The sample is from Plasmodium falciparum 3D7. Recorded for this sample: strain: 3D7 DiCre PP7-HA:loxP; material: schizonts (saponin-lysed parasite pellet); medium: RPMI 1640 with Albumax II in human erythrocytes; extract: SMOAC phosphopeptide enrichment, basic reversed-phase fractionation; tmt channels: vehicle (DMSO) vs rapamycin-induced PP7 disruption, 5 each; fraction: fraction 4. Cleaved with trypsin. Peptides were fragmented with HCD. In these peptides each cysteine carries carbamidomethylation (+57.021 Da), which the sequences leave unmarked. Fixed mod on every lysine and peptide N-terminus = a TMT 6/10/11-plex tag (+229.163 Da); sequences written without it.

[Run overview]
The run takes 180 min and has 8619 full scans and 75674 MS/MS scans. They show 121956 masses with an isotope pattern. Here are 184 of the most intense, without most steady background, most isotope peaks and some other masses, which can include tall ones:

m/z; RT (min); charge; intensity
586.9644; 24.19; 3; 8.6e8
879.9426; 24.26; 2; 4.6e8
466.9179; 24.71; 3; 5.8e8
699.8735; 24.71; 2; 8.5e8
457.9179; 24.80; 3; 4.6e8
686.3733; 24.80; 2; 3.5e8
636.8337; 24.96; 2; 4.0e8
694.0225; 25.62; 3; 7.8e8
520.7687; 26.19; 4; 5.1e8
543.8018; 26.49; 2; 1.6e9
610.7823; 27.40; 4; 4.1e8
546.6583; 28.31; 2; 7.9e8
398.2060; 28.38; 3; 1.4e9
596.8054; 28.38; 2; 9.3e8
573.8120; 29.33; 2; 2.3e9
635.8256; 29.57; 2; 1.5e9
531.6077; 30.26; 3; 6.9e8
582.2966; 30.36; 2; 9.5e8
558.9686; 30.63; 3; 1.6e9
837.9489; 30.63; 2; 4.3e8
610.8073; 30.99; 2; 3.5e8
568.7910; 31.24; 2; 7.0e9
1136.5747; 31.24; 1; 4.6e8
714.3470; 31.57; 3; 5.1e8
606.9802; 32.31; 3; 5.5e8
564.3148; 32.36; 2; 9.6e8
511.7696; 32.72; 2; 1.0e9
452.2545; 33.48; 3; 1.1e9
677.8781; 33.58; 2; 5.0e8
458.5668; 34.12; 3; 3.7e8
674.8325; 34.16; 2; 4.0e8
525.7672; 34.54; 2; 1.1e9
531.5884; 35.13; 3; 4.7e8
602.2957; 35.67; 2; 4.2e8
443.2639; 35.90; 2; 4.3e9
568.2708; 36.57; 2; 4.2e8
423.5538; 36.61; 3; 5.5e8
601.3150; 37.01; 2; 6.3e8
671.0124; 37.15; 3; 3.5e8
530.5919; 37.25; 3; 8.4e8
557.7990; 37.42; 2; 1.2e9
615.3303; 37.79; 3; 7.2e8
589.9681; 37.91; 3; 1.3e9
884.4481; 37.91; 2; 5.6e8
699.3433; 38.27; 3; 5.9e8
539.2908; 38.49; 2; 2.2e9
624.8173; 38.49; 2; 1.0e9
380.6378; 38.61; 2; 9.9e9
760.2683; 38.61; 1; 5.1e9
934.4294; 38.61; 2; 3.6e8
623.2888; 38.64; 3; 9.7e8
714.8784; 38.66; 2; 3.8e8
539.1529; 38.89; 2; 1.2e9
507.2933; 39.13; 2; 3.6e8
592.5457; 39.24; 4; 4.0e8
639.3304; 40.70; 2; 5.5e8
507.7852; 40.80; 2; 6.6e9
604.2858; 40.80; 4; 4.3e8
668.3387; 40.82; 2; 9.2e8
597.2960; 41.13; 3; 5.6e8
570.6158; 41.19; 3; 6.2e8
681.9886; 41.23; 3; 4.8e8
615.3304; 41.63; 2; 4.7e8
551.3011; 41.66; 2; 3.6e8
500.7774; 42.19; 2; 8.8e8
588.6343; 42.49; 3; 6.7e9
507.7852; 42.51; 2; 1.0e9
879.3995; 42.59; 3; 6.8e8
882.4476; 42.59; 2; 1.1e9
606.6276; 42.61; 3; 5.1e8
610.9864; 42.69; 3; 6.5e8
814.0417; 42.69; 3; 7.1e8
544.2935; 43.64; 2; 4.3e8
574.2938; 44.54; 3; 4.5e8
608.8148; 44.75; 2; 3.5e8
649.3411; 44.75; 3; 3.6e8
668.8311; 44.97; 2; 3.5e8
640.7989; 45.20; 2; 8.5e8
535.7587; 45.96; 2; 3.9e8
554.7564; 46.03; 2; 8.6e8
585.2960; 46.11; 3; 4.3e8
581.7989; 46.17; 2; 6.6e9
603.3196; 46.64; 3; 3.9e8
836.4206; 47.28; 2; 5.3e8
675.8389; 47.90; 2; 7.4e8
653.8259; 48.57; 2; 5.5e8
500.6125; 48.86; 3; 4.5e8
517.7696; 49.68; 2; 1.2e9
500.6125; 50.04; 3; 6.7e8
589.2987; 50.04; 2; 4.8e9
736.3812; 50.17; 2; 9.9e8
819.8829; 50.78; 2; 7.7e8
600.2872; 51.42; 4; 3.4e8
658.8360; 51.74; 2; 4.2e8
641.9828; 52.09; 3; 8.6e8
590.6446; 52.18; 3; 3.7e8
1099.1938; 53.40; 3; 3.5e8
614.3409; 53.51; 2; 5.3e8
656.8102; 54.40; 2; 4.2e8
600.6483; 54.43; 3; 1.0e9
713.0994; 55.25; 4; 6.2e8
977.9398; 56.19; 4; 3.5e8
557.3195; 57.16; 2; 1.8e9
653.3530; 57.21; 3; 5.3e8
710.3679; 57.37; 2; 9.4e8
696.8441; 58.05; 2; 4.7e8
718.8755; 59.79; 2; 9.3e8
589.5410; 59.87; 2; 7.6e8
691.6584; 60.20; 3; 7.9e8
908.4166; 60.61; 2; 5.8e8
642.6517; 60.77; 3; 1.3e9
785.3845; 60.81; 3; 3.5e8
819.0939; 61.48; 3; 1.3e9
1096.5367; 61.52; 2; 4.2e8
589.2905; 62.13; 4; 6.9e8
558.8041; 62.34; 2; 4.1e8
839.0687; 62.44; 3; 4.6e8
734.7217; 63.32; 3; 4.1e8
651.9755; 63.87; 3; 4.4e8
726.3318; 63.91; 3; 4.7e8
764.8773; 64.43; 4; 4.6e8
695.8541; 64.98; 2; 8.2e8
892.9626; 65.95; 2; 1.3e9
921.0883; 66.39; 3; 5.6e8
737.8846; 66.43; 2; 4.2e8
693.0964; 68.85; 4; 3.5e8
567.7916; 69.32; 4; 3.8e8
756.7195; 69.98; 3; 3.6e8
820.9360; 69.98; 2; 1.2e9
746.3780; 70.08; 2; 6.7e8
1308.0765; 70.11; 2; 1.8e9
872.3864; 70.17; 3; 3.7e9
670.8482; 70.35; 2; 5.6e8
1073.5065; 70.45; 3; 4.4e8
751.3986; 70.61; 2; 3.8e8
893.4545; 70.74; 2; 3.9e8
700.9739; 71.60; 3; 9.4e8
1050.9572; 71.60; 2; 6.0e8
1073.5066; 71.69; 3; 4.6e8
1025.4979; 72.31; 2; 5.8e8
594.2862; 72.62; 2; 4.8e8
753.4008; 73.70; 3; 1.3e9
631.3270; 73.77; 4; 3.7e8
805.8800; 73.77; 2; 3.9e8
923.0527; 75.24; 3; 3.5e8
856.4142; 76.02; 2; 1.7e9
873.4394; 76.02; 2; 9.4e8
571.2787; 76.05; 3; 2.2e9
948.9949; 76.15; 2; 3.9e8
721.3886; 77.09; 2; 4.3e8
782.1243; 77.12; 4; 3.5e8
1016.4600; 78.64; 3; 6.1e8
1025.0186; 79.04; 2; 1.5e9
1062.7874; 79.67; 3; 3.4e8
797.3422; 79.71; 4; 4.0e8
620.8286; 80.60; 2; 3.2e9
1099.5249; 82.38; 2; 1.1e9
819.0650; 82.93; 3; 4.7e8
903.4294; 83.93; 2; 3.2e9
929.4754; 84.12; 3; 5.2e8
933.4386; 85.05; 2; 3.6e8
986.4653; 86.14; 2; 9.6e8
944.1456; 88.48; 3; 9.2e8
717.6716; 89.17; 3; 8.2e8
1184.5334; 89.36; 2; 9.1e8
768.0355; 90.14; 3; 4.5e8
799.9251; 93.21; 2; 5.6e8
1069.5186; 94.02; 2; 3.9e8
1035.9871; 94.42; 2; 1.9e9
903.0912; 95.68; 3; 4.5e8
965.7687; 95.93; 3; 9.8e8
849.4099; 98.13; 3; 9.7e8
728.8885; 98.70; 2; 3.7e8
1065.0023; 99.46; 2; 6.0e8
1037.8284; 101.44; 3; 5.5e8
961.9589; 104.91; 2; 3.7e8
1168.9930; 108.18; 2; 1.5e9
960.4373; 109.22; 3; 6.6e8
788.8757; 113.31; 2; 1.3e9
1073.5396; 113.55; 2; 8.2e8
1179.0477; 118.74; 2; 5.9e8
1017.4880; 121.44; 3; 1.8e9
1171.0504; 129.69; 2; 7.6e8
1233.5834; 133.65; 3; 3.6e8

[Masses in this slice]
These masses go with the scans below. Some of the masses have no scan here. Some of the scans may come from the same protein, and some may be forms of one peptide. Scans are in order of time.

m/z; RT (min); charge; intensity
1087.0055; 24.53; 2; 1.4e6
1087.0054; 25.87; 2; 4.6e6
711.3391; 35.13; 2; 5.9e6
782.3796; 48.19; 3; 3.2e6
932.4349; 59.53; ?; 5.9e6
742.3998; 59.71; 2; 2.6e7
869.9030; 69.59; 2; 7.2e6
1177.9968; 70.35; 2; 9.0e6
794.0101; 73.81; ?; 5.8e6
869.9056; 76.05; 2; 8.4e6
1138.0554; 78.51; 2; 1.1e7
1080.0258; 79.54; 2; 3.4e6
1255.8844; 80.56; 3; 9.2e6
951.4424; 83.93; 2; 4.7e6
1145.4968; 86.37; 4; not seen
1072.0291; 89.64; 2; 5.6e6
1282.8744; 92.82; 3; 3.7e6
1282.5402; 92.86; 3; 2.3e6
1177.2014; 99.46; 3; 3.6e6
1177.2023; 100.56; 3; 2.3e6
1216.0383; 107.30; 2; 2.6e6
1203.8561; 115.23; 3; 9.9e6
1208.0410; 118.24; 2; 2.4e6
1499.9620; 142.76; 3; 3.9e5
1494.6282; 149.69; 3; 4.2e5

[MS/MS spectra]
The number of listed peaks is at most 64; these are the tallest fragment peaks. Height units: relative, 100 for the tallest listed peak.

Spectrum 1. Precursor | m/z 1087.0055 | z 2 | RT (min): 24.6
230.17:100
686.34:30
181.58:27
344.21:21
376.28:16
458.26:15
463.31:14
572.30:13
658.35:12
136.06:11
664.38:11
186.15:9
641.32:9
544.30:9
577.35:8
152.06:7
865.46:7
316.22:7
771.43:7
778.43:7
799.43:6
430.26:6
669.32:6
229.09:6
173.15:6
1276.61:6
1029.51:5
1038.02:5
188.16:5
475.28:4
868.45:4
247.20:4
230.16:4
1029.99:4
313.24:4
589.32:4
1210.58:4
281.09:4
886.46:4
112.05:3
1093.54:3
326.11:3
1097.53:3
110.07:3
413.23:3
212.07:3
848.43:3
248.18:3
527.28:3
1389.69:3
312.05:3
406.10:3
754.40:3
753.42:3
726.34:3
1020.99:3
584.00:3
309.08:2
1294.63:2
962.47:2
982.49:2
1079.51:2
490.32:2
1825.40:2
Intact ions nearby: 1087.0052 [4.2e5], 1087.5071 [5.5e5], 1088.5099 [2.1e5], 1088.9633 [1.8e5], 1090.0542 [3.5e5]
Potential peptides: {"NNNNIS[Phospho]NNNSNSNSK": 0.99}
Protein: Eukaryotic translation initiation factor 2-alpha kinase PK4 (PK4, C6KTB8)
Peak assignments:
- whole tag, 230.17
- b4, 686.34
- b1, 344.21
- y1, 376.28
- b2, 458.26
- y2, 463.31
- b3, 572.30
- a4, 658.35
- y4, 664.38
- a3, 544.30
- y3, 577.35
- y6, 865.46
- a1, 316.22
- a5, 771.43
- y5, 778.43
- b5, 799.43
- a2, 430.26
- b4-NH3, 669.32
- int(NN), 229.09
- y10-H3PO4, 1276.61
- precursor-H3PO4(2+), 1038.02
- b6-H3PO4, 868.45
- b9-H3PO4, 1210.58
- int(IS[Phospho]), 281.09
- y8, 1093.54
- y6-NH3, 848.43
- y11-H3PO4, 1389.69
- y7-NH3, 962.47
- b7-H3PO4, 982.49

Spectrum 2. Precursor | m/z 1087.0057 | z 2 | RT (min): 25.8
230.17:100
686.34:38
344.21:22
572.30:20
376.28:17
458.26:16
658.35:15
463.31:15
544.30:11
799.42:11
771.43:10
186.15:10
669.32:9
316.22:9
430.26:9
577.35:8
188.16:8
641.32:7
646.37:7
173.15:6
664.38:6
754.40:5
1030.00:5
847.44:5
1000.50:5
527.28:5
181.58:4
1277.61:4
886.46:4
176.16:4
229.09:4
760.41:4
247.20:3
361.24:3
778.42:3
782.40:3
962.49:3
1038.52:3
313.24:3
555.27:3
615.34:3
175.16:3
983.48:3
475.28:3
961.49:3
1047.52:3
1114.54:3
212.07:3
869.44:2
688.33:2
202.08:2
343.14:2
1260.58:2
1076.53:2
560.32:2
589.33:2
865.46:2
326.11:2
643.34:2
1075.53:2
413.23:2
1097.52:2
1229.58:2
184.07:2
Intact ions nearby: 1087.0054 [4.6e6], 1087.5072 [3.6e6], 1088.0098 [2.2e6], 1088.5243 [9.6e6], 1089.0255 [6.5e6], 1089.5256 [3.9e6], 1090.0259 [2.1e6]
The same precursor as scan 1. A modification may sit on another residue here, which would move the fragments between the two sites. Shared peaks include scan 1's b3, b4, b5, y1, y2, y3, y4 and y5.
Potential peptides: {"NNNNISNNNS[Phospho]NSNSK": 0.98}
Protein: Eukaryotic translation initiation factor 2-alpha kinase PK4 (PK4, C6KTB8)
Peak assignments:
- whole tag, 230.17
- b4, 686.34
- b1, 344.21
- b3, 572.30
- y1, 376.28
- b2, 458.26
- a4, 658.35
- y2, 463.31
- a3, 544.30
- b5, 799.42
- a5, 771.43
- b4-NH3, 669.32
- a1, 316.22
- a2, 430.26
- y3, 577.35
- y4-H2O, 646.37
- y4, 664.38
- y6-H3PO4, 847.44
- b7, 1000.50
- b6, 886.46
- int(NN), 229.09
- y5-H2O, 760.41
- y5, 778.42
- b5-NH3, 782.40
- y7-H3PO4 isotope, 962.49
- b3-NH3, 555.27
- b7-NH3, 983.48
- y7-H3PO4, 961.49
- b8, 1114.54
- b6-NH3, 869.44
- int(SN), 202.08
- int(NNN), 343.14
- y8-H3PO4 isotope, 1076.53
- y3-NH3, 560.32
- y8-H3PO4, 1075.53
- b8-NH3, 1097.52
- int(SN-H2O), 184.07

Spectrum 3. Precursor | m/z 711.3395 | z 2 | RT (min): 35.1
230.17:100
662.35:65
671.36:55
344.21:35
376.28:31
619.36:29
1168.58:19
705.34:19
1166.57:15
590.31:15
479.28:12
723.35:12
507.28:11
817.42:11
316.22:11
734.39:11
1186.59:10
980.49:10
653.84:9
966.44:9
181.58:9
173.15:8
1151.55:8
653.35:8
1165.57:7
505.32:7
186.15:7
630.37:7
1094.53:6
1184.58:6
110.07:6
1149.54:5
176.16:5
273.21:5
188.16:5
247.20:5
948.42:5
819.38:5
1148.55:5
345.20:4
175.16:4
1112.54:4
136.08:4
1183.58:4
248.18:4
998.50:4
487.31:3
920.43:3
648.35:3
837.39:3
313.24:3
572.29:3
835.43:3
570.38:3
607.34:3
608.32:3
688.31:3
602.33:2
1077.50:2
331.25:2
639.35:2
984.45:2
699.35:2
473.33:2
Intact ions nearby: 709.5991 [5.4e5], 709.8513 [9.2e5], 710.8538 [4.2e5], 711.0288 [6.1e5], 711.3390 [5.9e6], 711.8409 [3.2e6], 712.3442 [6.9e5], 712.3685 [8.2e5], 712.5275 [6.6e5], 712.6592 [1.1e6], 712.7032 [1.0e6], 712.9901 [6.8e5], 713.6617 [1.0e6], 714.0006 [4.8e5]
Potential peptides: {"NYT[Phospho]DNEK": 0.99}
Protein: Eukaryotic translation initiation factor 2-alpha kinase PK4 (PK4, C6KTB8)
Peak assignments:
- whole tag, 230.17
- precursor-H3PO4(2+), 662.35
- b1, 344.21
- y1, 376.28
- y3, 619.36
- b4-H3PO4, 705.34
- b3-H3PO4, 590.31
- a2, 479.28
- b2, 507.28
- y5-H3PO4, 817.42
- a1, 316.22
- y4, 734.39
- y6-H3PO4, 980.49
- y2, 505.32
- b6-H3PO4, 948.42
- b5-H3PO4, 819.38
- immonium Y, 136.08
- y2-H2O, 487.31
- y3-NH3, 602.33

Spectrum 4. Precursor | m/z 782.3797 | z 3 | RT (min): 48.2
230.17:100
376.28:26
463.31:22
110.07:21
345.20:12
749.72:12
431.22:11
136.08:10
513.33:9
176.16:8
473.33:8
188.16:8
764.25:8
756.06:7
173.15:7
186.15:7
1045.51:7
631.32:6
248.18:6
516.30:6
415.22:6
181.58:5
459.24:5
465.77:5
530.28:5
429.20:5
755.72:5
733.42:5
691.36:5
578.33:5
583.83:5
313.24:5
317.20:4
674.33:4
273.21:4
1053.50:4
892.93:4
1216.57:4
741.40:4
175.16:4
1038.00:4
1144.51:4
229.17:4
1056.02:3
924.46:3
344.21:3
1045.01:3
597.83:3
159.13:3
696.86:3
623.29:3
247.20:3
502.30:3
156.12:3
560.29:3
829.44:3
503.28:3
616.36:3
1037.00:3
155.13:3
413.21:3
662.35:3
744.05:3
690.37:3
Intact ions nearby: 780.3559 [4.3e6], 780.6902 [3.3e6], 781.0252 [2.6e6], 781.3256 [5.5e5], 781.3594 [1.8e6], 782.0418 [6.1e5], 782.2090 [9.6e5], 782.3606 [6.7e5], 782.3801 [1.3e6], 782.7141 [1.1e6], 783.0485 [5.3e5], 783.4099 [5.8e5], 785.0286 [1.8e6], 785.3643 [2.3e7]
Potential peptides: {"DNTNKYES[Phospho]NYDSK": 0.99}
Protein: histone deacetylase (PF3D7_1472200, A0A144A4T0)
Peak assignments:
- whole tag, 230.17
- y1, 376.28
- y2, 463.31
- b1, 345.20
- precursor-H3PO4(3+), 749.72
- immonium Y, 136.08
- b5(2+), 516.30
- b2, 459.24
- y3, 578.33
- a1, 317.20
- b4, 674.33
- y7-H3PO4, 1053.50
- b11-H3PO4(2+), 892.93
- y8-H3PO4, 1216.57
- y4, 741.40
- y6-H3PO4, 924.46
- b6(2+), 597.83
- b8-H3PO4(2+), 696.86
- b3, 560.29
- b7(2+), 662.35

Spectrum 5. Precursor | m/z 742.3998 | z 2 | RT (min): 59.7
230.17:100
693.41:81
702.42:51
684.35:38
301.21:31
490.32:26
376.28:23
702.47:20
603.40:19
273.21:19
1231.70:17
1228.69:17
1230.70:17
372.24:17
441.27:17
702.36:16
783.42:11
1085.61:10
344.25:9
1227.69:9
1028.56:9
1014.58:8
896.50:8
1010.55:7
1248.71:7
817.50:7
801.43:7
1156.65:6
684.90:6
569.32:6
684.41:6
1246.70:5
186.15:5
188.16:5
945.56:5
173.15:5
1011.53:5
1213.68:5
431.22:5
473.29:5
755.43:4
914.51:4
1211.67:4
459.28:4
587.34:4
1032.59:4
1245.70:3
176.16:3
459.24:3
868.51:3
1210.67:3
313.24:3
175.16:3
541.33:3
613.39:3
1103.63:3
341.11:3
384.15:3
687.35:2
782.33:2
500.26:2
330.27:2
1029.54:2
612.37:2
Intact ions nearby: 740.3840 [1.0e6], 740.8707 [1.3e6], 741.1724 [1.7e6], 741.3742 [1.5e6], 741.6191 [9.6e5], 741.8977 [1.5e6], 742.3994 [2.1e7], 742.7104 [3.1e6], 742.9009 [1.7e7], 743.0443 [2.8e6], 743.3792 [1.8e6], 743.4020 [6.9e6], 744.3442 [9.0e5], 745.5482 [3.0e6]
Potential peptides: {"AAS[Phospho]QDVLNK": 0.99}
Protein: Eukaryotic translation initiation factor 2-alpha kinase PK4 (PK4, C6KTB8)
Peak assignments:
- whole tag, 230.17
- precursor-H3PO4(2+), 693.41
- b5-H3PO4, 684.35
- b1, 301.21
- y2, 490.32
- y1, 376.28
- y4, 702.47
- y3, 603.40
- a1, 273.21
- b2, 372.24
- b3-H3PO4, 441.27
- b6-H3PO4, 783.42
- y8-H3PO4, 1085.61
- a2, 344.25
- y7-H3PO4, 1014.58
- b7-H3PO4, 896.50
- b8-H3PO4, 1010.55
- y5, 817.50
- b4-H3PO4, 569.32
- y6, 945.56
- y2-NH3, 473.29
- b5, 782.33

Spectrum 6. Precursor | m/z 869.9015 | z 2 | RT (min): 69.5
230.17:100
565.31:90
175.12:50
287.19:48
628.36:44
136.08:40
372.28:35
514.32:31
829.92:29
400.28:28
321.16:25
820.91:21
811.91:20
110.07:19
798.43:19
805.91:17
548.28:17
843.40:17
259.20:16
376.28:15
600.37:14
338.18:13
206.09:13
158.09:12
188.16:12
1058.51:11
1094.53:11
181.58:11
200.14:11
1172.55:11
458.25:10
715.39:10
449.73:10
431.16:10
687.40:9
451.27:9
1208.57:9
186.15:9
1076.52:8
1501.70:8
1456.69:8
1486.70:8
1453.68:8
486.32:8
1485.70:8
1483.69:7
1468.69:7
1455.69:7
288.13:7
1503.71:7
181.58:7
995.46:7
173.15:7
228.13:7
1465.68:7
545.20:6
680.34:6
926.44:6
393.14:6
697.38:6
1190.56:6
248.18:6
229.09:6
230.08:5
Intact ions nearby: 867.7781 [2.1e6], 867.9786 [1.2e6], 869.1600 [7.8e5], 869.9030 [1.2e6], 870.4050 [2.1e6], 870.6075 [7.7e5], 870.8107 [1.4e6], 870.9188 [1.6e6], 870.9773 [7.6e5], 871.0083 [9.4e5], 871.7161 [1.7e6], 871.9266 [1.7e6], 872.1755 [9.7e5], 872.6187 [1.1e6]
Potential peptides: {"GINNST[Phospho]YDNIYR": 0.98}
Protein: histone deacetylase (PF3D7_1472200, A0A144A4T0)
Peak assignments:
- whole tag, 230.17
- y4, 565.31
- y1, 175.12
- b1, 287.19
- b4, 628.36
- immonium Y, 136.08
- a2, 372.28
- b3, 514.32
- b2, 400.28
- y2-NH3, 321.16
- precursor-H3PO4(2+), 820.91
- b6-H3PO4, 798.43
- y4-NH3, 548.28
- y6, 843.40
- a1, 259.20
- a4, 600.37
- y2, 338.18
- y1-NH3, 158.09
- int(IN-CO), 200.14
- b5, 715.39
- a5, 687.40
- y3, 451.27
- b8-H3PO4, 1076.52
- a3, 486.32
- int(IN), 228.13
- y5, 680.34
- y7-H3PO4, 926.44
- int(YDN), 393.14
- b5-H2O, 697.38
- b9-H3PO4, 1190.56
- int(NN), 229.09
- int(DN), 230.08

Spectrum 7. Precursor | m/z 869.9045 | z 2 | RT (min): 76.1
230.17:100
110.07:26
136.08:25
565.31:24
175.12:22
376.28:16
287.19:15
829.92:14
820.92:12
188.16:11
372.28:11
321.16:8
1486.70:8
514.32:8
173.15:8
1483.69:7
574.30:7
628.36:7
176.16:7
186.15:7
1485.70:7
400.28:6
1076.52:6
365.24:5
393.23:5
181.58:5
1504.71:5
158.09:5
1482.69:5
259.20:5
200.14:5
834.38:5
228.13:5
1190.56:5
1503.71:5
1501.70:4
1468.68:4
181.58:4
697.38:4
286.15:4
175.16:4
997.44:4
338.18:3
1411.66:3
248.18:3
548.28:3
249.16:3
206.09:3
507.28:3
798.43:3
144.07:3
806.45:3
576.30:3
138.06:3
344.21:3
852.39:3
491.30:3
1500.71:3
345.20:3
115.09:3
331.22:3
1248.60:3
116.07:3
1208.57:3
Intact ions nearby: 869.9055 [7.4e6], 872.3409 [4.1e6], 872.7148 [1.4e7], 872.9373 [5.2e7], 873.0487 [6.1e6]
The same precursor as scan 6, but 7 min later. A modification may sit on another residue here, which would move the fragments between the two sites. Shared peaks include that scan's b1, b2, b3, b4, y1, y2 and y4.
Potential peptides: {"GINNS[Phospho]TYDNIYR": 0.70, "GINNST[Phospho]YDNIYR": 0.25}
Protein: histone deacetylase (PF3D7_1472200, A0A144A4T0)
Peak assignments (best match):
- whole tag, 230.17
- immonium Y, 136.08
- y4, 565.31
- y1, 175.12
- b1, 287.19
- precursor-H3PO4(2+), 820.92
- a2, 372.28
- y2-NH3, 321.16
- b3, 514.32
- b4, 628.36
- b2, 400.28
- b8-H3PO4, 1076.52
- y1-NH3, 158.09
- a1, 259.20
- b9-H3PO4, 1190.56
- b5-H3PO4, 697.38
- y2, 338.18
- y4-NH3, 548.28
- b6-H3PO4, 798.43

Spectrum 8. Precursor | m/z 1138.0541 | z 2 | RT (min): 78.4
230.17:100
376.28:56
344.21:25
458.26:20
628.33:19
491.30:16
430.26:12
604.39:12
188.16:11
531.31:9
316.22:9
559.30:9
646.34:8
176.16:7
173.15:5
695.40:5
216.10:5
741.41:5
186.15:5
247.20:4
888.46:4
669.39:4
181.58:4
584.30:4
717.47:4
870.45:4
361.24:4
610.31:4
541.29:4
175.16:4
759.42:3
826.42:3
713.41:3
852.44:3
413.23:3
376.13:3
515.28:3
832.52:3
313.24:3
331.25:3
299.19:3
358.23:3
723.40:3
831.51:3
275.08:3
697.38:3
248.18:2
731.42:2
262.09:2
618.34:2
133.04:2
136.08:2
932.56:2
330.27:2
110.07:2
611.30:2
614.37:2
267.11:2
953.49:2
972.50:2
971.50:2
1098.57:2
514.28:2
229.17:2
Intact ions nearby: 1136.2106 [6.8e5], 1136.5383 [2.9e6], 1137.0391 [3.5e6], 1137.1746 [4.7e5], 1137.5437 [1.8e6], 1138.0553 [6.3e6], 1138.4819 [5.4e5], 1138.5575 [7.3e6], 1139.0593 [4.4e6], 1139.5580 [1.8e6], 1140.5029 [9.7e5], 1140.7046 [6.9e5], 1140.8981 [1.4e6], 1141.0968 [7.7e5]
Potential peptides: {"NNTSIET[Phospho]CNTNIIDK": 0.98}
Protein: histone deacetylase (PF3D7_1472200, A0A144A4T0)
Peak assignments:
- whole tag, 230.17
- y1, 376.28
- b1, 344.21
- b2, 458.26
- b4-H2O, 628.33
- y2, 491.30
- a2, 430.26
- y3, 604.39
- a3, 531.31
- a1, 316.22
- b3, 559.30
- b4, 646.34
- int(NT), 216.10
- b5-H2O, 741.41
- b6, 888.46
- y4, 717.47
- b6-H2O, 870.45
- b3-H2O, 541.29
- b5, 759.42
- int(CNT), 376.13
- y5 isotope, 832.52
- y5, 831.51
- int(CN), 275.08
- a5, 731.42
- a4, 618.34
- immonium C(cam), 133.04
- y6, 932.56
- b7-H3PO4 isotope, 972.50
- b7-H3PO4, 971.50

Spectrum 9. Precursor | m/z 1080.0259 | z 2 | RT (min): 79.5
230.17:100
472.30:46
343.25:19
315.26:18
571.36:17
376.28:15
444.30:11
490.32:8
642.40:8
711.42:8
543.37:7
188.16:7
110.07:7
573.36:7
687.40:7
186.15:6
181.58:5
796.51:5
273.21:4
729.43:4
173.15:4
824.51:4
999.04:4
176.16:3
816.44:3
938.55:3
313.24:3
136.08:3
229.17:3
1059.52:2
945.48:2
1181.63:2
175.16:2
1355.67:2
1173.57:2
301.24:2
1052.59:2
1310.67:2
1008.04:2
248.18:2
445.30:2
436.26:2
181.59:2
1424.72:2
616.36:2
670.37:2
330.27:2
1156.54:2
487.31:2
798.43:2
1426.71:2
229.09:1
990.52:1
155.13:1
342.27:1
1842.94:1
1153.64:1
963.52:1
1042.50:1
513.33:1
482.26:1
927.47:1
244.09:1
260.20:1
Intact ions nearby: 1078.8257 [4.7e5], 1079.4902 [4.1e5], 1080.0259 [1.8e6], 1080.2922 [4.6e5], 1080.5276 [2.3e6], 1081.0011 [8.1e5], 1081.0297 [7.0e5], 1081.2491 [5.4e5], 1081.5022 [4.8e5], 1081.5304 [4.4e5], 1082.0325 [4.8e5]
Potential peptides: {"IEVAS[Phospho]LNNEENM[Oxidation]NK": 0.99}
Protein: Eukaryotic translation initiation factor 2-alpha kinase PK4 (PK4, C6KTB8)
Peak assignments:
- whole tag, 230.17
- b2, 472.30
- b1, 343.25
- a1, 315.26
- b3, 571.36
- y1, 376.28
- a2, 444.30
- y2, 490.32
- b4, 642.40
- b5-H3PO4, 711.42
- a3, 543.37
- y3-CH4SO, 573.36
- y4-CH4SO, 687.40
- b6-H3PO4, 824.51
- y5-CH4SO, 816.44
- b7-H3PO4, 938.55
- y7-CH4SO, 1059.52
- y6-CH4SO, 945.48
- b9-H3PO4, 1181.63
- y8-CH4SO, 1173.57
- b8-H3PO4, 1052.59
- b10-H3PO4, 1310.67
- b11-H3PO4, 1424.72
- int(NN), 229.09
- int(NE), 244.09

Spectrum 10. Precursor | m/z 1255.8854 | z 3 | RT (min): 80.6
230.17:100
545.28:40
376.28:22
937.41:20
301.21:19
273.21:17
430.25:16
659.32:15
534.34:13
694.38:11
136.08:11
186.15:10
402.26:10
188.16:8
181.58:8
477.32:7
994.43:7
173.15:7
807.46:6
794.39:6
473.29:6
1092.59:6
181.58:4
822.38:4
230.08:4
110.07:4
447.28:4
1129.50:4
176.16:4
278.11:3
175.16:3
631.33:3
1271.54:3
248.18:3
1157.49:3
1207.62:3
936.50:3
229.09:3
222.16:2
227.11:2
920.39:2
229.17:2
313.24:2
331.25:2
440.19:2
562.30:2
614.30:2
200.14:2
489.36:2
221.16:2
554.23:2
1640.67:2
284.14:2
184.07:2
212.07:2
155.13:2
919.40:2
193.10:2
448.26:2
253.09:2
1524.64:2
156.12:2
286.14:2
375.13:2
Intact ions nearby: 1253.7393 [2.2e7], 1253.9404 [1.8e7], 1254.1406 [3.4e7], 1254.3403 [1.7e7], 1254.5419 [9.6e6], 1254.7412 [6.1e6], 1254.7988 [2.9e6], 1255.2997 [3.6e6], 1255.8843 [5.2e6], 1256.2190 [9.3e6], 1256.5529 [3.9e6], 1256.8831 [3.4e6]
Potential peptides: {"AEDNYDGYNS[Phospho]SGSRYNNINDDGVELCGTK": 0.25, "AEDNYDGYNSS[Phospho]GSRYNNINDDGVELCGTK": 0.25, "AEDNYDGYNSSGSRY[Phospho]NNINDDGVELCGTK": 0.25, "AEDNYDGYNSSGS[Phospho]RYNNINDDGVELCGTK": 0.25}
Protein: Eukaryotic translation initiation factor 2-alpha kinase PK4 (PK4, C6KTB8)
Peak assignments (best match):
- whole tag, 230.17
- b3, 545.28
- y1, 376.28
- b6, 937.41
- b1, 301.21
- a1, 273.21
- b2, 430.25
- b4, 659.32
- y3, 534.34
- y4, 694.38
- immonium Y, 136.08
- a2, 402.26
- y2, 477.32
- b7, 994.43
- y5, 807.46
- a5, 794.39
- y8, 1092.59
- b5, 822.38
- int(DN), 230.08
- a8, 1129.50
- int(NY), 278.11
- a4, 631.33
- b9, 1271.54
- b8, 1157.49
- y9, 1207.62
- y6, 936.50
- int(NN), 229.09
- b6-NH3, 920.39
- b6-H2O, 919.40
- int(GVE), 286.14

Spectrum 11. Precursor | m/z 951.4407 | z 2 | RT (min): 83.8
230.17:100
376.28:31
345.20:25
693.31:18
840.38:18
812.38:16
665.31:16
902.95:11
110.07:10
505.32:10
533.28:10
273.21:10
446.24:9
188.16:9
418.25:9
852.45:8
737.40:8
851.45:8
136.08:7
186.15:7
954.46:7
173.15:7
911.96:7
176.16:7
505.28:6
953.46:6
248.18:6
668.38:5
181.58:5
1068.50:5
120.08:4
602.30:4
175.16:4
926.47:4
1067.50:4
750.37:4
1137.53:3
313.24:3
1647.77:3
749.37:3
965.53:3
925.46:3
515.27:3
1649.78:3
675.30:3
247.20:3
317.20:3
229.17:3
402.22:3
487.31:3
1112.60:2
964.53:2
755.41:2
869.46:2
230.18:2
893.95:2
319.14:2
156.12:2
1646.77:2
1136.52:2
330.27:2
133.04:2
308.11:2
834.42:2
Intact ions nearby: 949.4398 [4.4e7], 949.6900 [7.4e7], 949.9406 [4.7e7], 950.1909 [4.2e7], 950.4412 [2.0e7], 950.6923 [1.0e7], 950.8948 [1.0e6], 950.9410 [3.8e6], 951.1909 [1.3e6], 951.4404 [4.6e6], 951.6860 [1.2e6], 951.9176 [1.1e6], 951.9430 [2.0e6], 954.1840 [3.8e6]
Potential peptides: {"DTSCFINS[Phospho]YEK": 0.99}
Protein: histone deacetylase (PF3D7_1472200, A0A144A4T0)
Peak assignments:
- whole tag, 230.17
- y1, 376.28
- b1, 345.20
- b4, 693.31
- b5, 840.38
- a5, 812.38
- a4, 665.31
- y2, 505.32
- b3, 533.28
- b2, 446.24
- a2, 418.25
- y5-H3PO4 isotope, 852.45
- y4-H3PO4, 737.40
- y5-H3PO4, 851.45
- immonium Y, 136.08
- a3, 505.28
- b6, 953.46
- y3, 668.38
- b7 isotope, 1068.50
- immonium F, 120.08
- b7, 1067.50
- a6, 925.46
- b3-H2O, 515.27
- b4-H2O, 675.30
- a1, 317.20
- y2-H2O, 487.31
- y6-H3PO4, 964.53
- b8-H3PO4, 1136.52
- immonium C(cam), 133.04

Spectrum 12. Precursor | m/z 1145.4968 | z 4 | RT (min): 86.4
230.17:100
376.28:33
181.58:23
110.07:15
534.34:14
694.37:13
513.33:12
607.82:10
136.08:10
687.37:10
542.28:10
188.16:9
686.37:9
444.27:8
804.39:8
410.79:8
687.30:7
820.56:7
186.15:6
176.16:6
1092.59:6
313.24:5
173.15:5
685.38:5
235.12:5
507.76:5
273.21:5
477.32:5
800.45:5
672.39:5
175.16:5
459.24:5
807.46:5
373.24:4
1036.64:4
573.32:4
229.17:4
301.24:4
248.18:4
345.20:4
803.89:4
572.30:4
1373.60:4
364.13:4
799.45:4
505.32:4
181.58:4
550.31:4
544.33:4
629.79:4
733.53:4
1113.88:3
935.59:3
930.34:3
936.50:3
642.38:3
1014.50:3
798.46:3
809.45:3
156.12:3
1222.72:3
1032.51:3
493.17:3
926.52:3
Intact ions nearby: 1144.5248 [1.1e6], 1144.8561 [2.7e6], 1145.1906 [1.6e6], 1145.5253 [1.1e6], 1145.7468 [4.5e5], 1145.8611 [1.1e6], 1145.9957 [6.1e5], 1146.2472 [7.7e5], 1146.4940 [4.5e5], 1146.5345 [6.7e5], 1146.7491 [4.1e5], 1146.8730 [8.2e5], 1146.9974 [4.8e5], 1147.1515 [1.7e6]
Potential peptides: {"M[Oxidation]NDKAEDNYDGYNS[Phospho]SGS[Phospho]RYNNINDDGVELCGTK": 0.05, "M[Oxidation]NDKAEDNYDGYNSS[Phospho]GS[Phospho]RYNNINDDGVELCGTK": 0.05, "M[Oxidation]NDKAEDNYDGYNS[Phospho]S[Phospho]GSRYNNINDDGVELCGTK": 0.05, "M[Oxidation]NDKAEDNY[Phospho]DGYNSSGS[Phospho]RYNNINDDGVELCGTK": 0.05}
Protein: Eukaryotic translation initiation factor 2-alpha kinase PK4 (PK4, C6KTB8), if the peptide is right
Peak assignments (best match):
- whole tag, 230.17
- y1, 376.28
- y3, 534.34
- y4, 694.37
- immonium Y, 136.08
- b3-CH4SO, 542.28
- y8, 1092.59
- y2, 477.32
- y5, 807.46
- y6, 936.50

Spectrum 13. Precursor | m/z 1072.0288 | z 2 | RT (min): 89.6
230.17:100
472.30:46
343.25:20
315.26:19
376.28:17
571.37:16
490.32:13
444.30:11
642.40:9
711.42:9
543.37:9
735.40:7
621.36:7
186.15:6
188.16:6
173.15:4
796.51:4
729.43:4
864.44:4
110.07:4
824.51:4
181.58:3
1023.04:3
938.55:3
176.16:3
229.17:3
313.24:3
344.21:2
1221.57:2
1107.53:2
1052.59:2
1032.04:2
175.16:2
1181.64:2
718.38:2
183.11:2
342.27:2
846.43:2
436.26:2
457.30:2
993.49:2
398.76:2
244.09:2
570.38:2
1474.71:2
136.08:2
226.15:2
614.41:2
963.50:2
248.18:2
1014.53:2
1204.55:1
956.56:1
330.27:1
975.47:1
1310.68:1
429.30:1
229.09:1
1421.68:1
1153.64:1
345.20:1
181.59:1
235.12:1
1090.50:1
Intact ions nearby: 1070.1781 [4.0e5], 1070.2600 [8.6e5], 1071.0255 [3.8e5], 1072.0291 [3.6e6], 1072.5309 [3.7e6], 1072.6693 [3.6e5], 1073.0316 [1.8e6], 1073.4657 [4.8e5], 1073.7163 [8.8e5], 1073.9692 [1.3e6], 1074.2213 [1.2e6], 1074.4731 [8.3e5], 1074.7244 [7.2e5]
Compared with scan 9, this peptide measures about 15.99 Da lighter. Recurring here: scan 9's b1, b2, b3, b4, y1 and y2.
Potential peptides: {"IEVAS[Phospho]LNNEENMNK": 0.99}
Protein: Eukaryotic translation initiation factor 2-alpha kinase PK4 (PK4, C6KTB8)
Peak assignments:
- whole tag, 230.17
- b2, 472.30
- b1, 343.25
- a1, 315.26
- y1, 376.28
- b3, 571.37
- y2, 490.32
- a2, 444.30
- b4, 642.40
- b5-H3PO4, 711.42
- a3, 543.37
- y4, 735.40
- y3, 621.36
- y5, 864.44
- b6-H3PO4, 824.51
- precursor-H3PO4(2+), 1023.04
- b7-H3PO4, 938.55
- y8, 1221.57
- y7, 1107.53
- b8-H3PO4, 1052.59
- b9-H3PO4, 1181.64
- y4-NH3, 718.38
- y5-H2O, 846.43
- y6, 993.49
- int(NE), 244.09
- y11-H3PO4, 1474.71
- a4, 614.41
- y8-NH3, 1204.55
- y6-H2O, 975.47
- b10-H3PO4, 1310.68
- int(NN), 229.09
- y7-NH3, 1090.50

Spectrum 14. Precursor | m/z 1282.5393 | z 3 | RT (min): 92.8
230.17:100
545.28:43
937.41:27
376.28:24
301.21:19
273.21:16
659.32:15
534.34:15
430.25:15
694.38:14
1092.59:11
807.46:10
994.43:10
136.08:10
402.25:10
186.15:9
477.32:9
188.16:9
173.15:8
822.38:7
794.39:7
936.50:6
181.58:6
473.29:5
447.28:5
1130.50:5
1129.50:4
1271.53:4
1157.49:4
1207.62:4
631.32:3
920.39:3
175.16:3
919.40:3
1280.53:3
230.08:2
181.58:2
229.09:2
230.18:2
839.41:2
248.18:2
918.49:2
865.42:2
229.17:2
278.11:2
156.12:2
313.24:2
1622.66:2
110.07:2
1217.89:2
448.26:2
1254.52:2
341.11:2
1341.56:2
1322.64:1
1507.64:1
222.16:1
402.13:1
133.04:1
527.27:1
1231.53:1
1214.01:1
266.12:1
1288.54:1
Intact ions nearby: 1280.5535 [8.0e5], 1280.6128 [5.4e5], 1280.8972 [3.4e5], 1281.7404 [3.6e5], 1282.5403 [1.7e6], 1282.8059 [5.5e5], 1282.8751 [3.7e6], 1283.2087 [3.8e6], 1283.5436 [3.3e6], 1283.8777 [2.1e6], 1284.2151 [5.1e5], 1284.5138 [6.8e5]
Potential peptides: {"AEDNYDGYNS[Phospho]S[Phospho]GSRYNNINDDGVELCGTK": 0.20, "AEDNYDGYNS[Phospho]SGS[Phospho]RYNNINDDGVELCGTK": 0.20, "AEDNYDGYNSS[Phospho]GS[Phospho]RYNNINDDGVELCGTK": 0.20, "AEDNYDGYNSS[Phospho]GSRY[Phospho]NNINDDGVELCGTK": 0.15}
Protein: Eukaryotic translation initiation factor 2-alpha kinase PK4 (PK4, C6KTB8), if the peptide is right
Peak assignments (best match):
- whole tag, 230.17
- b3, 545.28
- b6, 937.41
- y1, 376.28
- b1, 301.21
- a1, 273.21
- b4, 659.32
- y3, 534.34
- b2, 430.25
- y4, 694.38
- y8, 1092.59
- y5, 807.46
- b7, 994.43
- immonium Y, 136.08
- a2, 402.25
- y2, 477.32
- b5, 822.38
- a5, 794.39
- y6, 936.50
- a8 isotope, 1130.50
- a8, 1129.50
- b9, 1271.53
- b8, 1157.49
- y9, 1207.62
- a4, 631.32
- b6-NH3, 920.39
- b6-H2O, 919.40
- int(DN), 230.08
- int(NN), 229.09
- y6-H2O, 918.49
- int(NY), 278.11
- b9-NH3, 1254.52
- y10, 1322.64
- int(NDDG), 402.13
- immonium C(cam), 133.04
- b3-H2O, 527.27

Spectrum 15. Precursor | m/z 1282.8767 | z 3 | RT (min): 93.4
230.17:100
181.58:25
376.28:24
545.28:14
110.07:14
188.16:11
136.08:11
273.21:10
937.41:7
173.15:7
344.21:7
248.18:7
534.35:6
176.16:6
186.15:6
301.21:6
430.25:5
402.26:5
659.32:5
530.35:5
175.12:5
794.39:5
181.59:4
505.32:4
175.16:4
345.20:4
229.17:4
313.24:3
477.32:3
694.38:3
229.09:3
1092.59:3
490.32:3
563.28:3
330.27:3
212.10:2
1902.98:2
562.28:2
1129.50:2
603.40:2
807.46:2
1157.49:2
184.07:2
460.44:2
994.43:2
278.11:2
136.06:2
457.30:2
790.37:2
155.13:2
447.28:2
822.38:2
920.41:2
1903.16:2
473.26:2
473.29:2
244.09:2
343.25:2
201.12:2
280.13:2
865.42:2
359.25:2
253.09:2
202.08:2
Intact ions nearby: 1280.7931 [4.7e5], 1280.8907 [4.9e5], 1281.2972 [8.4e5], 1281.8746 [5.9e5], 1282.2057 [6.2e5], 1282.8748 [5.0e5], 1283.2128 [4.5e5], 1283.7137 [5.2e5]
Potential peptides: {"AEDNYDGYNS[Phospho]SGS[Phospho]RYNNINDDGVELCGTK selected as M+1": 0.20, "AEDNYDGYNS[Phospho]S[Phospho]GSRYNNINDDGVELCGTK selected as M+1": 0.20, "AEDNYDGYNSS[Phospho]GS[Phospho]RYNNINDDGVELCGTK selected as M+1": 0.15, "AEDNYDGYNS[Phospho]SGSRY[Phospho]NNINDDGVELCGTK selected as M+1": 0.15}
Protein: Eukaryotic translation initiation factor 2-alpha kinase PK4 (PK4, C6KTB8), if the peptide is right
Peak assignments (best match):
- whole tag, 230.17
- y1, 376.28
- b3, 545.28
- immonium Y, 136.08
- a1, 273.21
- b6, 937.41
- y3, 534.35
- b1, 301.21
- b2, 430.25
- a2, 402.26
- b4, 659.32
- a5, 794.39
- y2, 477.32
- y4, 694.38
- y8, 1092.59
- a8, 1129.50
- y5, 807.46
- b8, 1157.49
- b7, 994.43
- b5, 822.38
- y1-NH3, 359.25

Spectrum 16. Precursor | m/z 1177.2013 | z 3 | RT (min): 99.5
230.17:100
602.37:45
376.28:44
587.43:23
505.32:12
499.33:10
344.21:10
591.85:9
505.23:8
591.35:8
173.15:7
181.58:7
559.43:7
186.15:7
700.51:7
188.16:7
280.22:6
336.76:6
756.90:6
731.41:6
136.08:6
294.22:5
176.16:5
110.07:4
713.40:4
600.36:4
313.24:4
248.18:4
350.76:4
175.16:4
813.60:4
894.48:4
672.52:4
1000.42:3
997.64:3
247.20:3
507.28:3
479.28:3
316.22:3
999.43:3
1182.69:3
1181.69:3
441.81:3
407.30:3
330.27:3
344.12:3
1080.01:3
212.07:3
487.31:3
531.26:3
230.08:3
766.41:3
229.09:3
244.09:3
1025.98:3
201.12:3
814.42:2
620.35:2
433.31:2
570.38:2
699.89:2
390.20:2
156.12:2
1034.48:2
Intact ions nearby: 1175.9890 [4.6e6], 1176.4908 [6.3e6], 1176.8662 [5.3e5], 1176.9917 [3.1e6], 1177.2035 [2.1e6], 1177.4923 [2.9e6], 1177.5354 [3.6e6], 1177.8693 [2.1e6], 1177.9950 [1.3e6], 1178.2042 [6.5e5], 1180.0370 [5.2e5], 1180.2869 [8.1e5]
Potential peptides: {"KILS[Phospho]DSDS[Phospho]EDNNNNDIENYEPEK": 0.90, "KILS[Phospho]DS[Phospho]DSEDNNNNDIENYEPEK": 0.05}
Protein: histone deacetylase (PF3D7_1472200, A0A144A4T0)
Peak assignments (best match):
- whole tag, 230.17
- y3, 602.37
- y1, 376.28
- b1, 587.43
- y2, 505.32
- b5-H3PO4(2+), 499.33
- a1, 559.43
- b2, 700.51
- y4, 731.41
- immonium Y, 136.08
- b1(2+), 294.22
- y4-H2O, 713.40
- b7-H3PO4(2+), 600.36
- b2(2+), 350.76
- b3, 813.60
- y5, 894.48
- a2, 672.52
- b5-H3PO4, 997.64
- b4-H3PO4(2+), 441.81
- b3(2+), 407.30
- int(DNN), 344.12
- y2-H2O, 487.31
- int(DN), 230.08
- int(NN), 229.09
- int(EN), 244.09

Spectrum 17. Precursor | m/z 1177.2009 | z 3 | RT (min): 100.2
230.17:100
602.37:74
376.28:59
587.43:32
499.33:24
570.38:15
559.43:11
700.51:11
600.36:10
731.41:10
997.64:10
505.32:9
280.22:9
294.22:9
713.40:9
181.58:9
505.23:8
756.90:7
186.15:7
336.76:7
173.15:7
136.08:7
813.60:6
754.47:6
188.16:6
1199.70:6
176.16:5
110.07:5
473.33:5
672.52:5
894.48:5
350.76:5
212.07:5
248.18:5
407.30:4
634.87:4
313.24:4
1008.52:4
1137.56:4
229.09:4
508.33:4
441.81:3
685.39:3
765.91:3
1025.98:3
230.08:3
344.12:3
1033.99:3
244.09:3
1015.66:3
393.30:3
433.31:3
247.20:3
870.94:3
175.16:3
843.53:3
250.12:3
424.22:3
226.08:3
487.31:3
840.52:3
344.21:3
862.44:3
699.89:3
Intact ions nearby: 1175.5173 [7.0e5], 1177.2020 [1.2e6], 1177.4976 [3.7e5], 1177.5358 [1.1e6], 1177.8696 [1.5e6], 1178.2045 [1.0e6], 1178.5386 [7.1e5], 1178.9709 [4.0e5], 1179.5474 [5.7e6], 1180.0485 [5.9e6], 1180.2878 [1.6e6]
Same precursor as scan 16. Shared peaks include that scan's b2(2+), b3, b3(2+), y1, y2, y3, y4 and y5.
Potential peptides: {"KILS[Phospho]DSDS[Phospho]EDNNNNDIENYEPEK": 0.75, "KILSDS[Phospho]DS[Phospho]EDNNNNDIENYEPEK": 0.20}
Protein: histone deacetylase (PF3D7_1472200, A0A144A4T0)
Peak assignments (best match):
- whole tag, 230.17
- y3, 602.37
- y1, 376.28
- b1, 587.43
- b5-H3PO4(2+), 499.33
- a1, 559.43
- b2, 700.51
- b7-H3PO4(2+), 600.36
- y4, 731.41
- b5-H3PO4, 997.64
- y2, 505.32
- b1(2+), 294.22
- y4-H2O, 713.40
- immonium Y, 136.08
- b3, 813.60
- b7-H3PO4, 1199.70
- a2, 672.52
- y5, 894.48
- b2(2+), 350.76
- b3(2+), 407.30
- y6, 1008.52
- y7, 1137.56
- int(NN), 229.09
- b4-H3PO4(2+), 441.81
- int(DN), 230.08
- int(DNN), 344.12
- int(EN), 244.09
- int(EN-H2O), 226.08
- y2-H2O, 487.31

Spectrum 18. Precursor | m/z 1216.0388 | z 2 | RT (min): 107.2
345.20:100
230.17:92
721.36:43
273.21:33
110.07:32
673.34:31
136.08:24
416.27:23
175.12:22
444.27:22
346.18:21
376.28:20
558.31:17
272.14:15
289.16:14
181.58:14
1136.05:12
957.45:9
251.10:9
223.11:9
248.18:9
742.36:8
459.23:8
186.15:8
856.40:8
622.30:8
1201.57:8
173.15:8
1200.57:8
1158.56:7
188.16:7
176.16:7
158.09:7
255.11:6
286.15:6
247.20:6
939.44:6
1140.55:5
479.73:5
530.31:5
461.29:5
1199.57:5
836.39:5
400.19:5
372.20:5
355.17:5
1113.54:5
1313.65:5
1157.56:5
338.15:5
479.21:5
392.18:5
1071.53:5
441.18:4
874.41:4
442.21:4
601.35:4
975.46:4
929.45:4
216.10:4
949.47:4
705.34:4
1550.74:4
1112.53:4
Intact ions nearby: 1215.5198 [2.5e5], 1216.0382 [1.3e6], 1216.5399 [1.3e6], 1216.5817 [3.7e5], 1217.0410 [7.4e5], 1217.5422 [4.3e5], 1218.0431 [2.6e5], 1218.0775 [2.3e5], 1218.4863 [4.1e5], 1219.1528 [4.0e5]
Potential peptides: {"DVNDSNTIS[Phospho]YIDVYSM[Oxidation]NR": 0.65, "DVNDSNTISYIDVYS[Phospho]M[Oxidation]NR": 0.10, "DVNDSNTISY[Phospho]IDVYSM[Oxidation]NR": 0.10, "DVNDSNTISYIDVY[Phospho]SM[Oxidation]NR": 0.10}
Protein: histone deacetylase (PF3D7_1472200, A0A144A4T0)
Peak assignments (best match):
- b1, 345.20
- whole tag, 230.17
- y6-CH4SO, 721.36
- b4, 673.34
- immonium Y, 136.08
- a2, 416.27
- y1, 175.12
- b2, 444.27
- b3, 558.31
- y2-NH3, 272.14
- y2, 289.16
- b7-H2O, 957.45
- b5-H2O, 742.36
- y4-CH4SO, 459.23
- b6-H2O, 856.40
- y5-CH4SO, 622.30
- y1-NH3, 158.09
- a3, 530.31
- y7-CH4SO, 836.39
- y3-CH4SO, 372.20
- y9-CH4SO isotope, 1113.54
- b9-H3PO4, 1157.56
- int(YID), 392.18
- b6, 874.41
- b7, 975.46
- y8-CH4SO, 949.47
- y9-CH4SO, 1112.53

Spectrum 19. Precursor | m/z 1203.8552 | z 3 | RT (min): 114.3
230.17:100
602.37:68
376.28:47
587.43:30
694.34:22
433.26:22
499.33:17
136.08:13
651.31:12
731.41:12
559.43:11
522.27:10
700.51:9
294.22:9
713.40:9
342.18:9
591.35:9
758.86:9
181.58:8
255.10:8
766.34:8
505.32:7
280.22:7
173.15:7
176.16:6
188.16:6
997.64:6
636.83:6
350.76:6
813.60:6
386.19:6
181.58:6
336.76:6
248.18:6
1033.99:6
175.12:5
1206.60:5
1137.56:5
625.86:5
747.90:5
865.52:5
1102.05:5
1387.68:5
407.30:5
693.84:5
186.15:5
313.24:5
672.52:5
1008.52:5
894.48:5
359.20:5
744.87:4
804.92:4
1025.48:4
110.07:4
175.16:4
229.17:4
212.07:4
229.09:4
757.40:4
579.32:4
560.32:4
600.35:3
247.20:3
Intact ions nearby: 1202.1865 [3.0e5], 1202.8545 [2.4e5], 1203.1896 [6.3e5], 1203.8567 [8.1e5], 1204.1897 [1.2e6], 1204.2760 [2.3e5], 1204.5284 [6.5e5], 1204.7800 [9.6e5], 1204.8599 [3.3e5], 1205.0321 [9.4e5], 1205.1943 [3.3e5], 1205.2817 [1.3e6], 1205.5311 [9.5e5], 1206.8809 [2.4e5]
Compared with scan 16, the neutral mass is about 79.96 Da heavier. Shared peaks include scan 16's b2(2+), b3, b3(2+), y1, y2, y3, y4 and y5.
Potential peptides: {"KILS[Phospho]DS[Phospho]DS[Phospho]EDNNNNDIENYEPEK": 0.95}
Protein: histone deacetylase (PF3D7_1472200, A0A144A4T0)
Peak assignments:
- whole tag, 230.17
- y3, 602.37
- y1, 376.28
- b1, 587.43
- b5-H3PO4(2+), 499.33
- immonium Y, 136.08
- y4, 731.41
- a1, 559.43
- b2, 700.51
- b1(2+), 294.22
- y4-H2O, 713.40
- y2, 505.32
- b5-H3PO4, 997.64
- b2(2+), 350.76
- b3, 813.60
- y7, 1137.56
- b3(2+), 407.30
- a2, 672.52
- y6, 1008.52
- y5, 894.48
- int(NN), 229.09

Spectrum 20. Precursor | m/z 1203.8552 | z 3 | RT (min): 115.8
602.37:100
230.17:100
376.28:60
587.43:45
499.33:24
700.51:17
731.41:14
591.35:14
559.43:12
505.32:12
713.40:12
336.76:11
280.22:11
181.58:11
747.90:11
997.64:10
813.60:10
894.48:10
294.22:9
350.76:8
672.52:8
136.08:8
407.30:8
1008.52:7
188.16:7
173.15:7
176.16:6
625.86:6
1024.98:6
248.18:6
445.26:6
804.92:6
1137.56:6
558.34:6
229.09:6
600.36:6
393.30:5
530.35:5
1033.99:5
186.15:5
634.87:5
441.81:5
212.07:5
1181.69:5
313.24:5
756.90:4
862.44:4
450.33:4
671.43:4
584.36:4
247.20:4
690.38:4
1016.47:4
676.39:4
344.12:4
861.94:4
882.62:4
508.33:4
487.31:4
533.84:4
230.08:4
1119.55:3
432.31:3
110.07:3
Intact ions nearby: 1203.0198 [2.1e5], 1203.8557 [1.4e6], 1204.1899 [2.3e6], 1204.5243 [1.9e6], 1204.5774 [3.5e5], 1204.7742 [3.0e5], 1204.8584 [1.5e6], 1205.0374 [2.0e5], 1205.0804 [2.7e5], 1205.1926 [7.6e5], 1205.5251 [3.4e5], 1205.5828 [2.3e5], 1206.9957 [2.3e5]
Potential peptides: no peptide assigned

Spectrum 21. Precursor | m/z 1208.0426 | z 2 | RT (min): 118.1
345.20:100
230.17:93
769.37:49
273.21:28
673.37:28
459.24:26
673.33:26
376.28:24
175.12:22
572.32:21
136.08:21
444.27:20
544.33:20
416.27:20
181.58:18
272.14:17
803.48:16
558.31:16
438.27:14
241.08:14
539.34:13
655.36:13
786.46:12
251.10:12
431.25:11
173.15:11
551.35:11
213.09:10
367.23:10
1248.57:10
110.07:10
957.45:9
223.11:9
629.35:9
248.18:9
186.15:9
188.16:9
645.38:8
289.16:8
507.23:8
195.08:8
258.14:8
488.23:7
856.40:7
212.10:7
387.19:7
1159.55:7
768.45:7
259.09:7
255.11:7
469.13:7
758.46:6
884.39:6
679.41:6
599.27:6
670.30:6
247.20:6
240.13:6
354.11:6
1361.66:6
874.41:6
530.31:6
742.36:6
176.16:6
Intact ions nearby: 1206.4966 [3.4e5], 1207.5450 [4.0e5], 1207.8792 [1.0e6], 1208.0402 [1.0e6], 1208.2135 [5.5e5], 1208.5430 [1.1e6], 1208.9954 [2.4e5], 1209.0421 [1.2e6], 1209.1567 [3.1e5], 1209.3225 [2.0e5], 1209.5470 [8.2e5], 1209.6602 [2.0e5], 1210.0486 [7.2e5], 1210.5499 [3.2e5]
Potential peptides: {"DVNDSNTIS[Phospho]YIDVYSMNR": 0.50, "DVNDSNT[Phospho]ISYIDVYSMNR": 0.30, "DVNDSNTISY[Phospho]IDVYSMNR": 0.10, "DVNDS[Phospho]NTISYIDVYSMNR": 0.05}
Protein: histone deacetylase (PF3D7_1472200, A0A144A4T0)
Peak assignments (best match):
- b1, 345.20
- whole tag, 230.17
- y6, 769.37
- b4, 673.33
- y1, 175.12
- immonium Y, 136.08
- b2, 444.27
- a2, 416.27
- y2-NH3, 272.14
- b3, 558.31
- b7-H2O, 957.45
- y2, 289.16
- y4, 507.23
- b6-H2O, 856.40
- y7, 884.39
- y5, 670.30
- b6, 874.41
- a3, 530.31
- b5-H2O, 742.36

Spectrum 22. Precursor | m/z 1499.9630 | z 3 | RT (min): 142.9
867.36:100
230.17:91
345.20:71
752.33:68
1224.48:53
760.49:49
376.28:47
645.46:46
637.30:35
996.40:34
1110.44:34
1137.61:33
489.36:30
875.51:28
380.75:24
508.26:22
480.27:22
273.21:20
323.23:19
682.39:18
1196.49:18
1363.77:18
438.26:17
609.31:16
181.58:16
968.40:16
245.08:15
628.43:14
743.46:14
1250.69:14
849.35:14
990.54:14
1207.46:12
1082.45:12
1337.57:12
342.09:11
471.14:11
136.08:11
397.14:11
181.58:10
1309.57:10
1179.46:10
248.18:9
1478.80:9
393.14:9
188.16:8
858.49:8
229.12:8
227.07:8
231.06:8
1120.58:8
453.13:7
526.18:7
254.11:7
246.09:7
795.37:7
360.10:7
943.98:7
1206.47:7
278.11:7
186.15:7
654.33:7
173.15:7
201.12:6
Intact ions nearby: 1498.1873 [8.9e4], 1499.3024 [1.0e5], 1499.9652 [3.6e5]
Potential peptides: {"DYEDDENNIM[Oxidation]S[Phospho]EDEEDDLDMNYDLIFDDDRLK": 0.85, "DYEDDENNIMS[Phospho]EDEEDDLDM[Oxidation]NYDLIFDDDRLK": 0.10}
Protein: Eukaryotic translation initiation factor 2-alpha kinase PK4 (PK4, C6KTB8)
Peak assignments (best match):
- b5, 867.36
- whole tag, 230.17
- b1, 345.20
- b4, 752.33
- b8, 1224.48
- y4, 760.49
- y1, 376.28
- y3, 645.46
- b3, 637.30
- b6, 996.40
- b7, 1110.44
- y7, 1137.61
- y2, 489.36
- y5, 875.51
- y4(2+), 380.75
- b2, 508.26
- a2, 480.27
- y3(2+), 323.23
- y9(2+), 682.39
- a8, 1196.49
- y9, 1363.77
- y5(2+), 438.26
- a3, 609.31
- a6, 968.40
- int(ED), 245.08
- y3-NH3, 628.43
- y4-NH3, 743.46
- y8, 1250.69
- b5-H2O, 849.35
- y6, 990.54
- b8-NH3, 1207.46
- a7, 1082.45
- b9, 1337.57
- int(EDD-H2O), 342.09
- immonium Y, 136.08
- a9, 1309.57
- y10, 1478.80
- int(NYD), 393.14
- y5-NH3, 858.49
- int(DL), 229.12
- int(ED-H2O), 227.07
- int(DD), 231.06
- y7-NH3, 1120.58
- int(MN), 246.09
- int(EDD), 360.10
- y13(2+), 943.98
- b8-H2O, 1206.47
- int(NY), 278.11
- int(DL-CO), 201.12

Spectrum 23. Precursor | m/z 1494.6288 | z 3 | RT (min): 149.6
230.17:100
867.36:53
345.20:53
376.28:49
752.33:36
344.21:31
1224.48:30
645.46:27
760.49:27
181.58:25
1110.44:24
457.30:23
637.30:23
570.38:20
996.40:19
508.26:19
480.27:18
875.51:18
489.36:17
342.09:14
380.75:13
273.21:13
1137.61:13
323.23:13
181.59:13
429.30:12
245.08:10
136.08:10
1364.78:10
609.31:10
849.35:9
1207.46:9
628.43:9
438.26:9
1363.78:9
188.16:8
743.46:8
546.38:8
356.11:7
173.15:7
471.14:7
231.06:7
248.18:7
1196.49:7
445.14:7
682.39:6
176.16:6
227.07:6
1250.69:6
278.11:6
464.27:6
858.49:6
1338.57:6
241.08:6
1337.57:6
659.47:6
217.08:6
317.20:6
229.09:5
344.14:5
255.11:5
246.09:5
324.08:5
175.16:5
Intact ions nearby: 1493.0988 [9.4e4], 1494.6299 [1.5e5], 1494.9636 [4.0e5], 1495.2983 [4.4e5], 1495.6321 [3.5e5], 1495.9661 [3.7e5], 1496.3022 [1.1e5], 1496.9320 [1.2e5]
Against scan 22, the neutral mass is about 16.00 Da lighter. Recurring here: scan 22's y4, y4(2+), y5, y5(2+), y7, y8, y9 and y9(2+).
Potential peptides: {"DYEDDENNIMS[Phospho]EDEEDDLDMNYDLIFDDDRLK": 0.80, "DYEDDENNIMSEDEEDDLDMNY[Phospho]DLIFDDDRLK": 0.15}
Protein: Eukaryotic translation initiation factor 2-alpha kinase PK4 (PK4, C6KTB8)
Peak assignments (best match):
- whole tag, 230.17
- b5, 867.36
- b1, 345.20
- y1, 376.28
- b4, 752.33
- b8, 1224.48
- y3, 645.46
- y4, 760.49
- b7, 1110.44
- b3, 637.30
- b6, 996.40
- b2, 508.26
- a2, 480.27
- y5, 875.51
- y2, 489.36
- y4(2+), 380.75
- y7, 1137.61
- y3(2+), 323.23
- int(ED), 245.08
- immonium Y, 136.08
- y9 isotope, 1364.78
- a3, 609.31
- b5-H2O, 849.35
- b8-NH3, 1207.46
- y3-NH3, 628.43
- y5(2+), 438.26
- y9, 1363.78
- y4-NH3, 743.46
- int(DD), 231.06
- a8, 1196.49
- y9(2+), 682.39
- int(ED-H2O), 227.07
- y8, 1250.69
- int(NY), 278.11
- y5-NH3, 858.49
- b9 isotope, 1338.57
- b9, 1337.57
- int(ED-CO), 217.08
- a1, 317.20
- int(NN), 229.09
- int(DDL), 344.14
- int(MN), 246.09

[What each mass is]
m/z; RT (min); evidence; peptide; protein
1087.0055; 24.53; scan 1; NNNNIS[Phospho]NNNSNSNSK; PK4
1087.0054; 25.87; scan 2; NNNNISNNNS[Phospho]NSNSK; PK4
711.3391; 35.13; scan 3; NYT[Phospho]DNEK; PK4
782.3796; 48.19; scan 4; DNTNKYES[Phospho]NYDSK; histone deacetylase (A0A144A4T0)
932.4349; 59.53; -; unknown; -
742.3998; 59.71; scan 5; AAS[Phospho]QDVLNK; PK4
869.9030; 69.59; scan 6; GINNST[Phospho]YDNIYR; histone deacetylase (A0A144A4T0)
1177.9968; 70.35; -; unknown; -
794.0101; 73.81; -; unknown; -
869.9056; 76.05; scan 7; GINNS[Phospho]TYDNIYR (site uncertain); histone deacetylase (A0A144A4T0)
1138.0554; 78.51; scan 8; NNTSIET[Phospho]CNTNIIDK; histone deacetylase (A0A144A4T0)
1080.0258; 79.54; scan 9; IEVAS[Phospho]LNNEENM[Oxidation]NK; PK4
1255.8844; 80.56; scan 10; AEDNYDGYNS[Phospho]SGSRYNNINDDGVELCGTK (site uncertain); PK4
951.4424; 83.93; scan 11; DTSCFINS[Phospho]YEK; histone deacetylase (A0A144A4T0)
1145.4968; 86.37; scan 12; M[Oxidation]NDKAEDNYDGYNS[Phospho]SGS[Phospho]RYNNINDDGVELCGTK (only a guess); PK4, if the peptide is right
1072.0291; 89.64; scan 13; IEVAS[Phospho]LNNEENMNK; PK4
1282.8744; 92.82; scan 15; AEDNYDGYNS[Phospho]SGS[Phospho]RYNNINDDGVELCGTK selected as M+1 (only a guess); PK4, if the peptide is right
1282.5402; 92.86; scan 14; AEDNYDGYNS[Phospho]S[Phospho]GSRYNNINDDGVELCGTK (only a guess); PK4, if the peptide is right
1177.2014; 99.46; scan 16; KILS[Phospho]DSDS[Phospho]EDNNNNDIENYEPEK (site uncertain); histone deacetylase (A0A144A4T0)
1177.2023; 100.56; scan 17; KILS[Phospho]DSDS[Phospho]EDNNNNDIENYEPEK (site uncertain); histone deacetylase (A0A144A4T0)
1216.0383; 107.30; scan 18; DVNDSNTIS[Phospho]YIDVYSM[Oxidation]NR (site uncertain); histone deacetylase (A0A144A4T0)
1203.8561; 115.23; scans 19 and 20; KILS[Phospho]DS[Phospho]DS[Phospho]EDNNNNDIENYEPEK; histone deacetylase (A0A144A4T0)
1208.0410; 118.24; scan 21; DVNDSNTIS[Phospho]YIDVYSMNR (site uncertain); histone deacetylase (A0A144A4T0)
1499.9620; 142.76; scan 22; DYEDDENNIM[Oxidation]S[Phospho]EDEEDDLDMNYDLIFDDDRLK (site uncertain); PK4
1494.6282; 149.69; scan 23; DYEDDENNIMS[Phospho]EDEEDDLDMNYDLIFDDDRLK (site uncertain); PK4

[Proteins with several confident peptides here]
- Scans 1, 2, 3, 5, 9, 10, 13, 22 and 23: 6 peptides of Eukaryotic translation initiation factor 2-alpha kinase PK4 (PK4, C6KTB8). These scans cover residues 933-946, 1697-1728, 1750-1764, 1895-1903, 1928-1934 and 1985-2013 of its 3072 residues. Scans 12, 14 and 15 may belong here too.
- Scans 4, 6, 7, 8, 11, 16, 17, 18, 19 and 21: 6 peptides of histone deacetylase (PF3D7_1472200, A0A144A4T0). These scans cover residues 132-149, 259-270, 394-406, 926-936, 1444-1466 and 2061-2075 of its 2251 residues.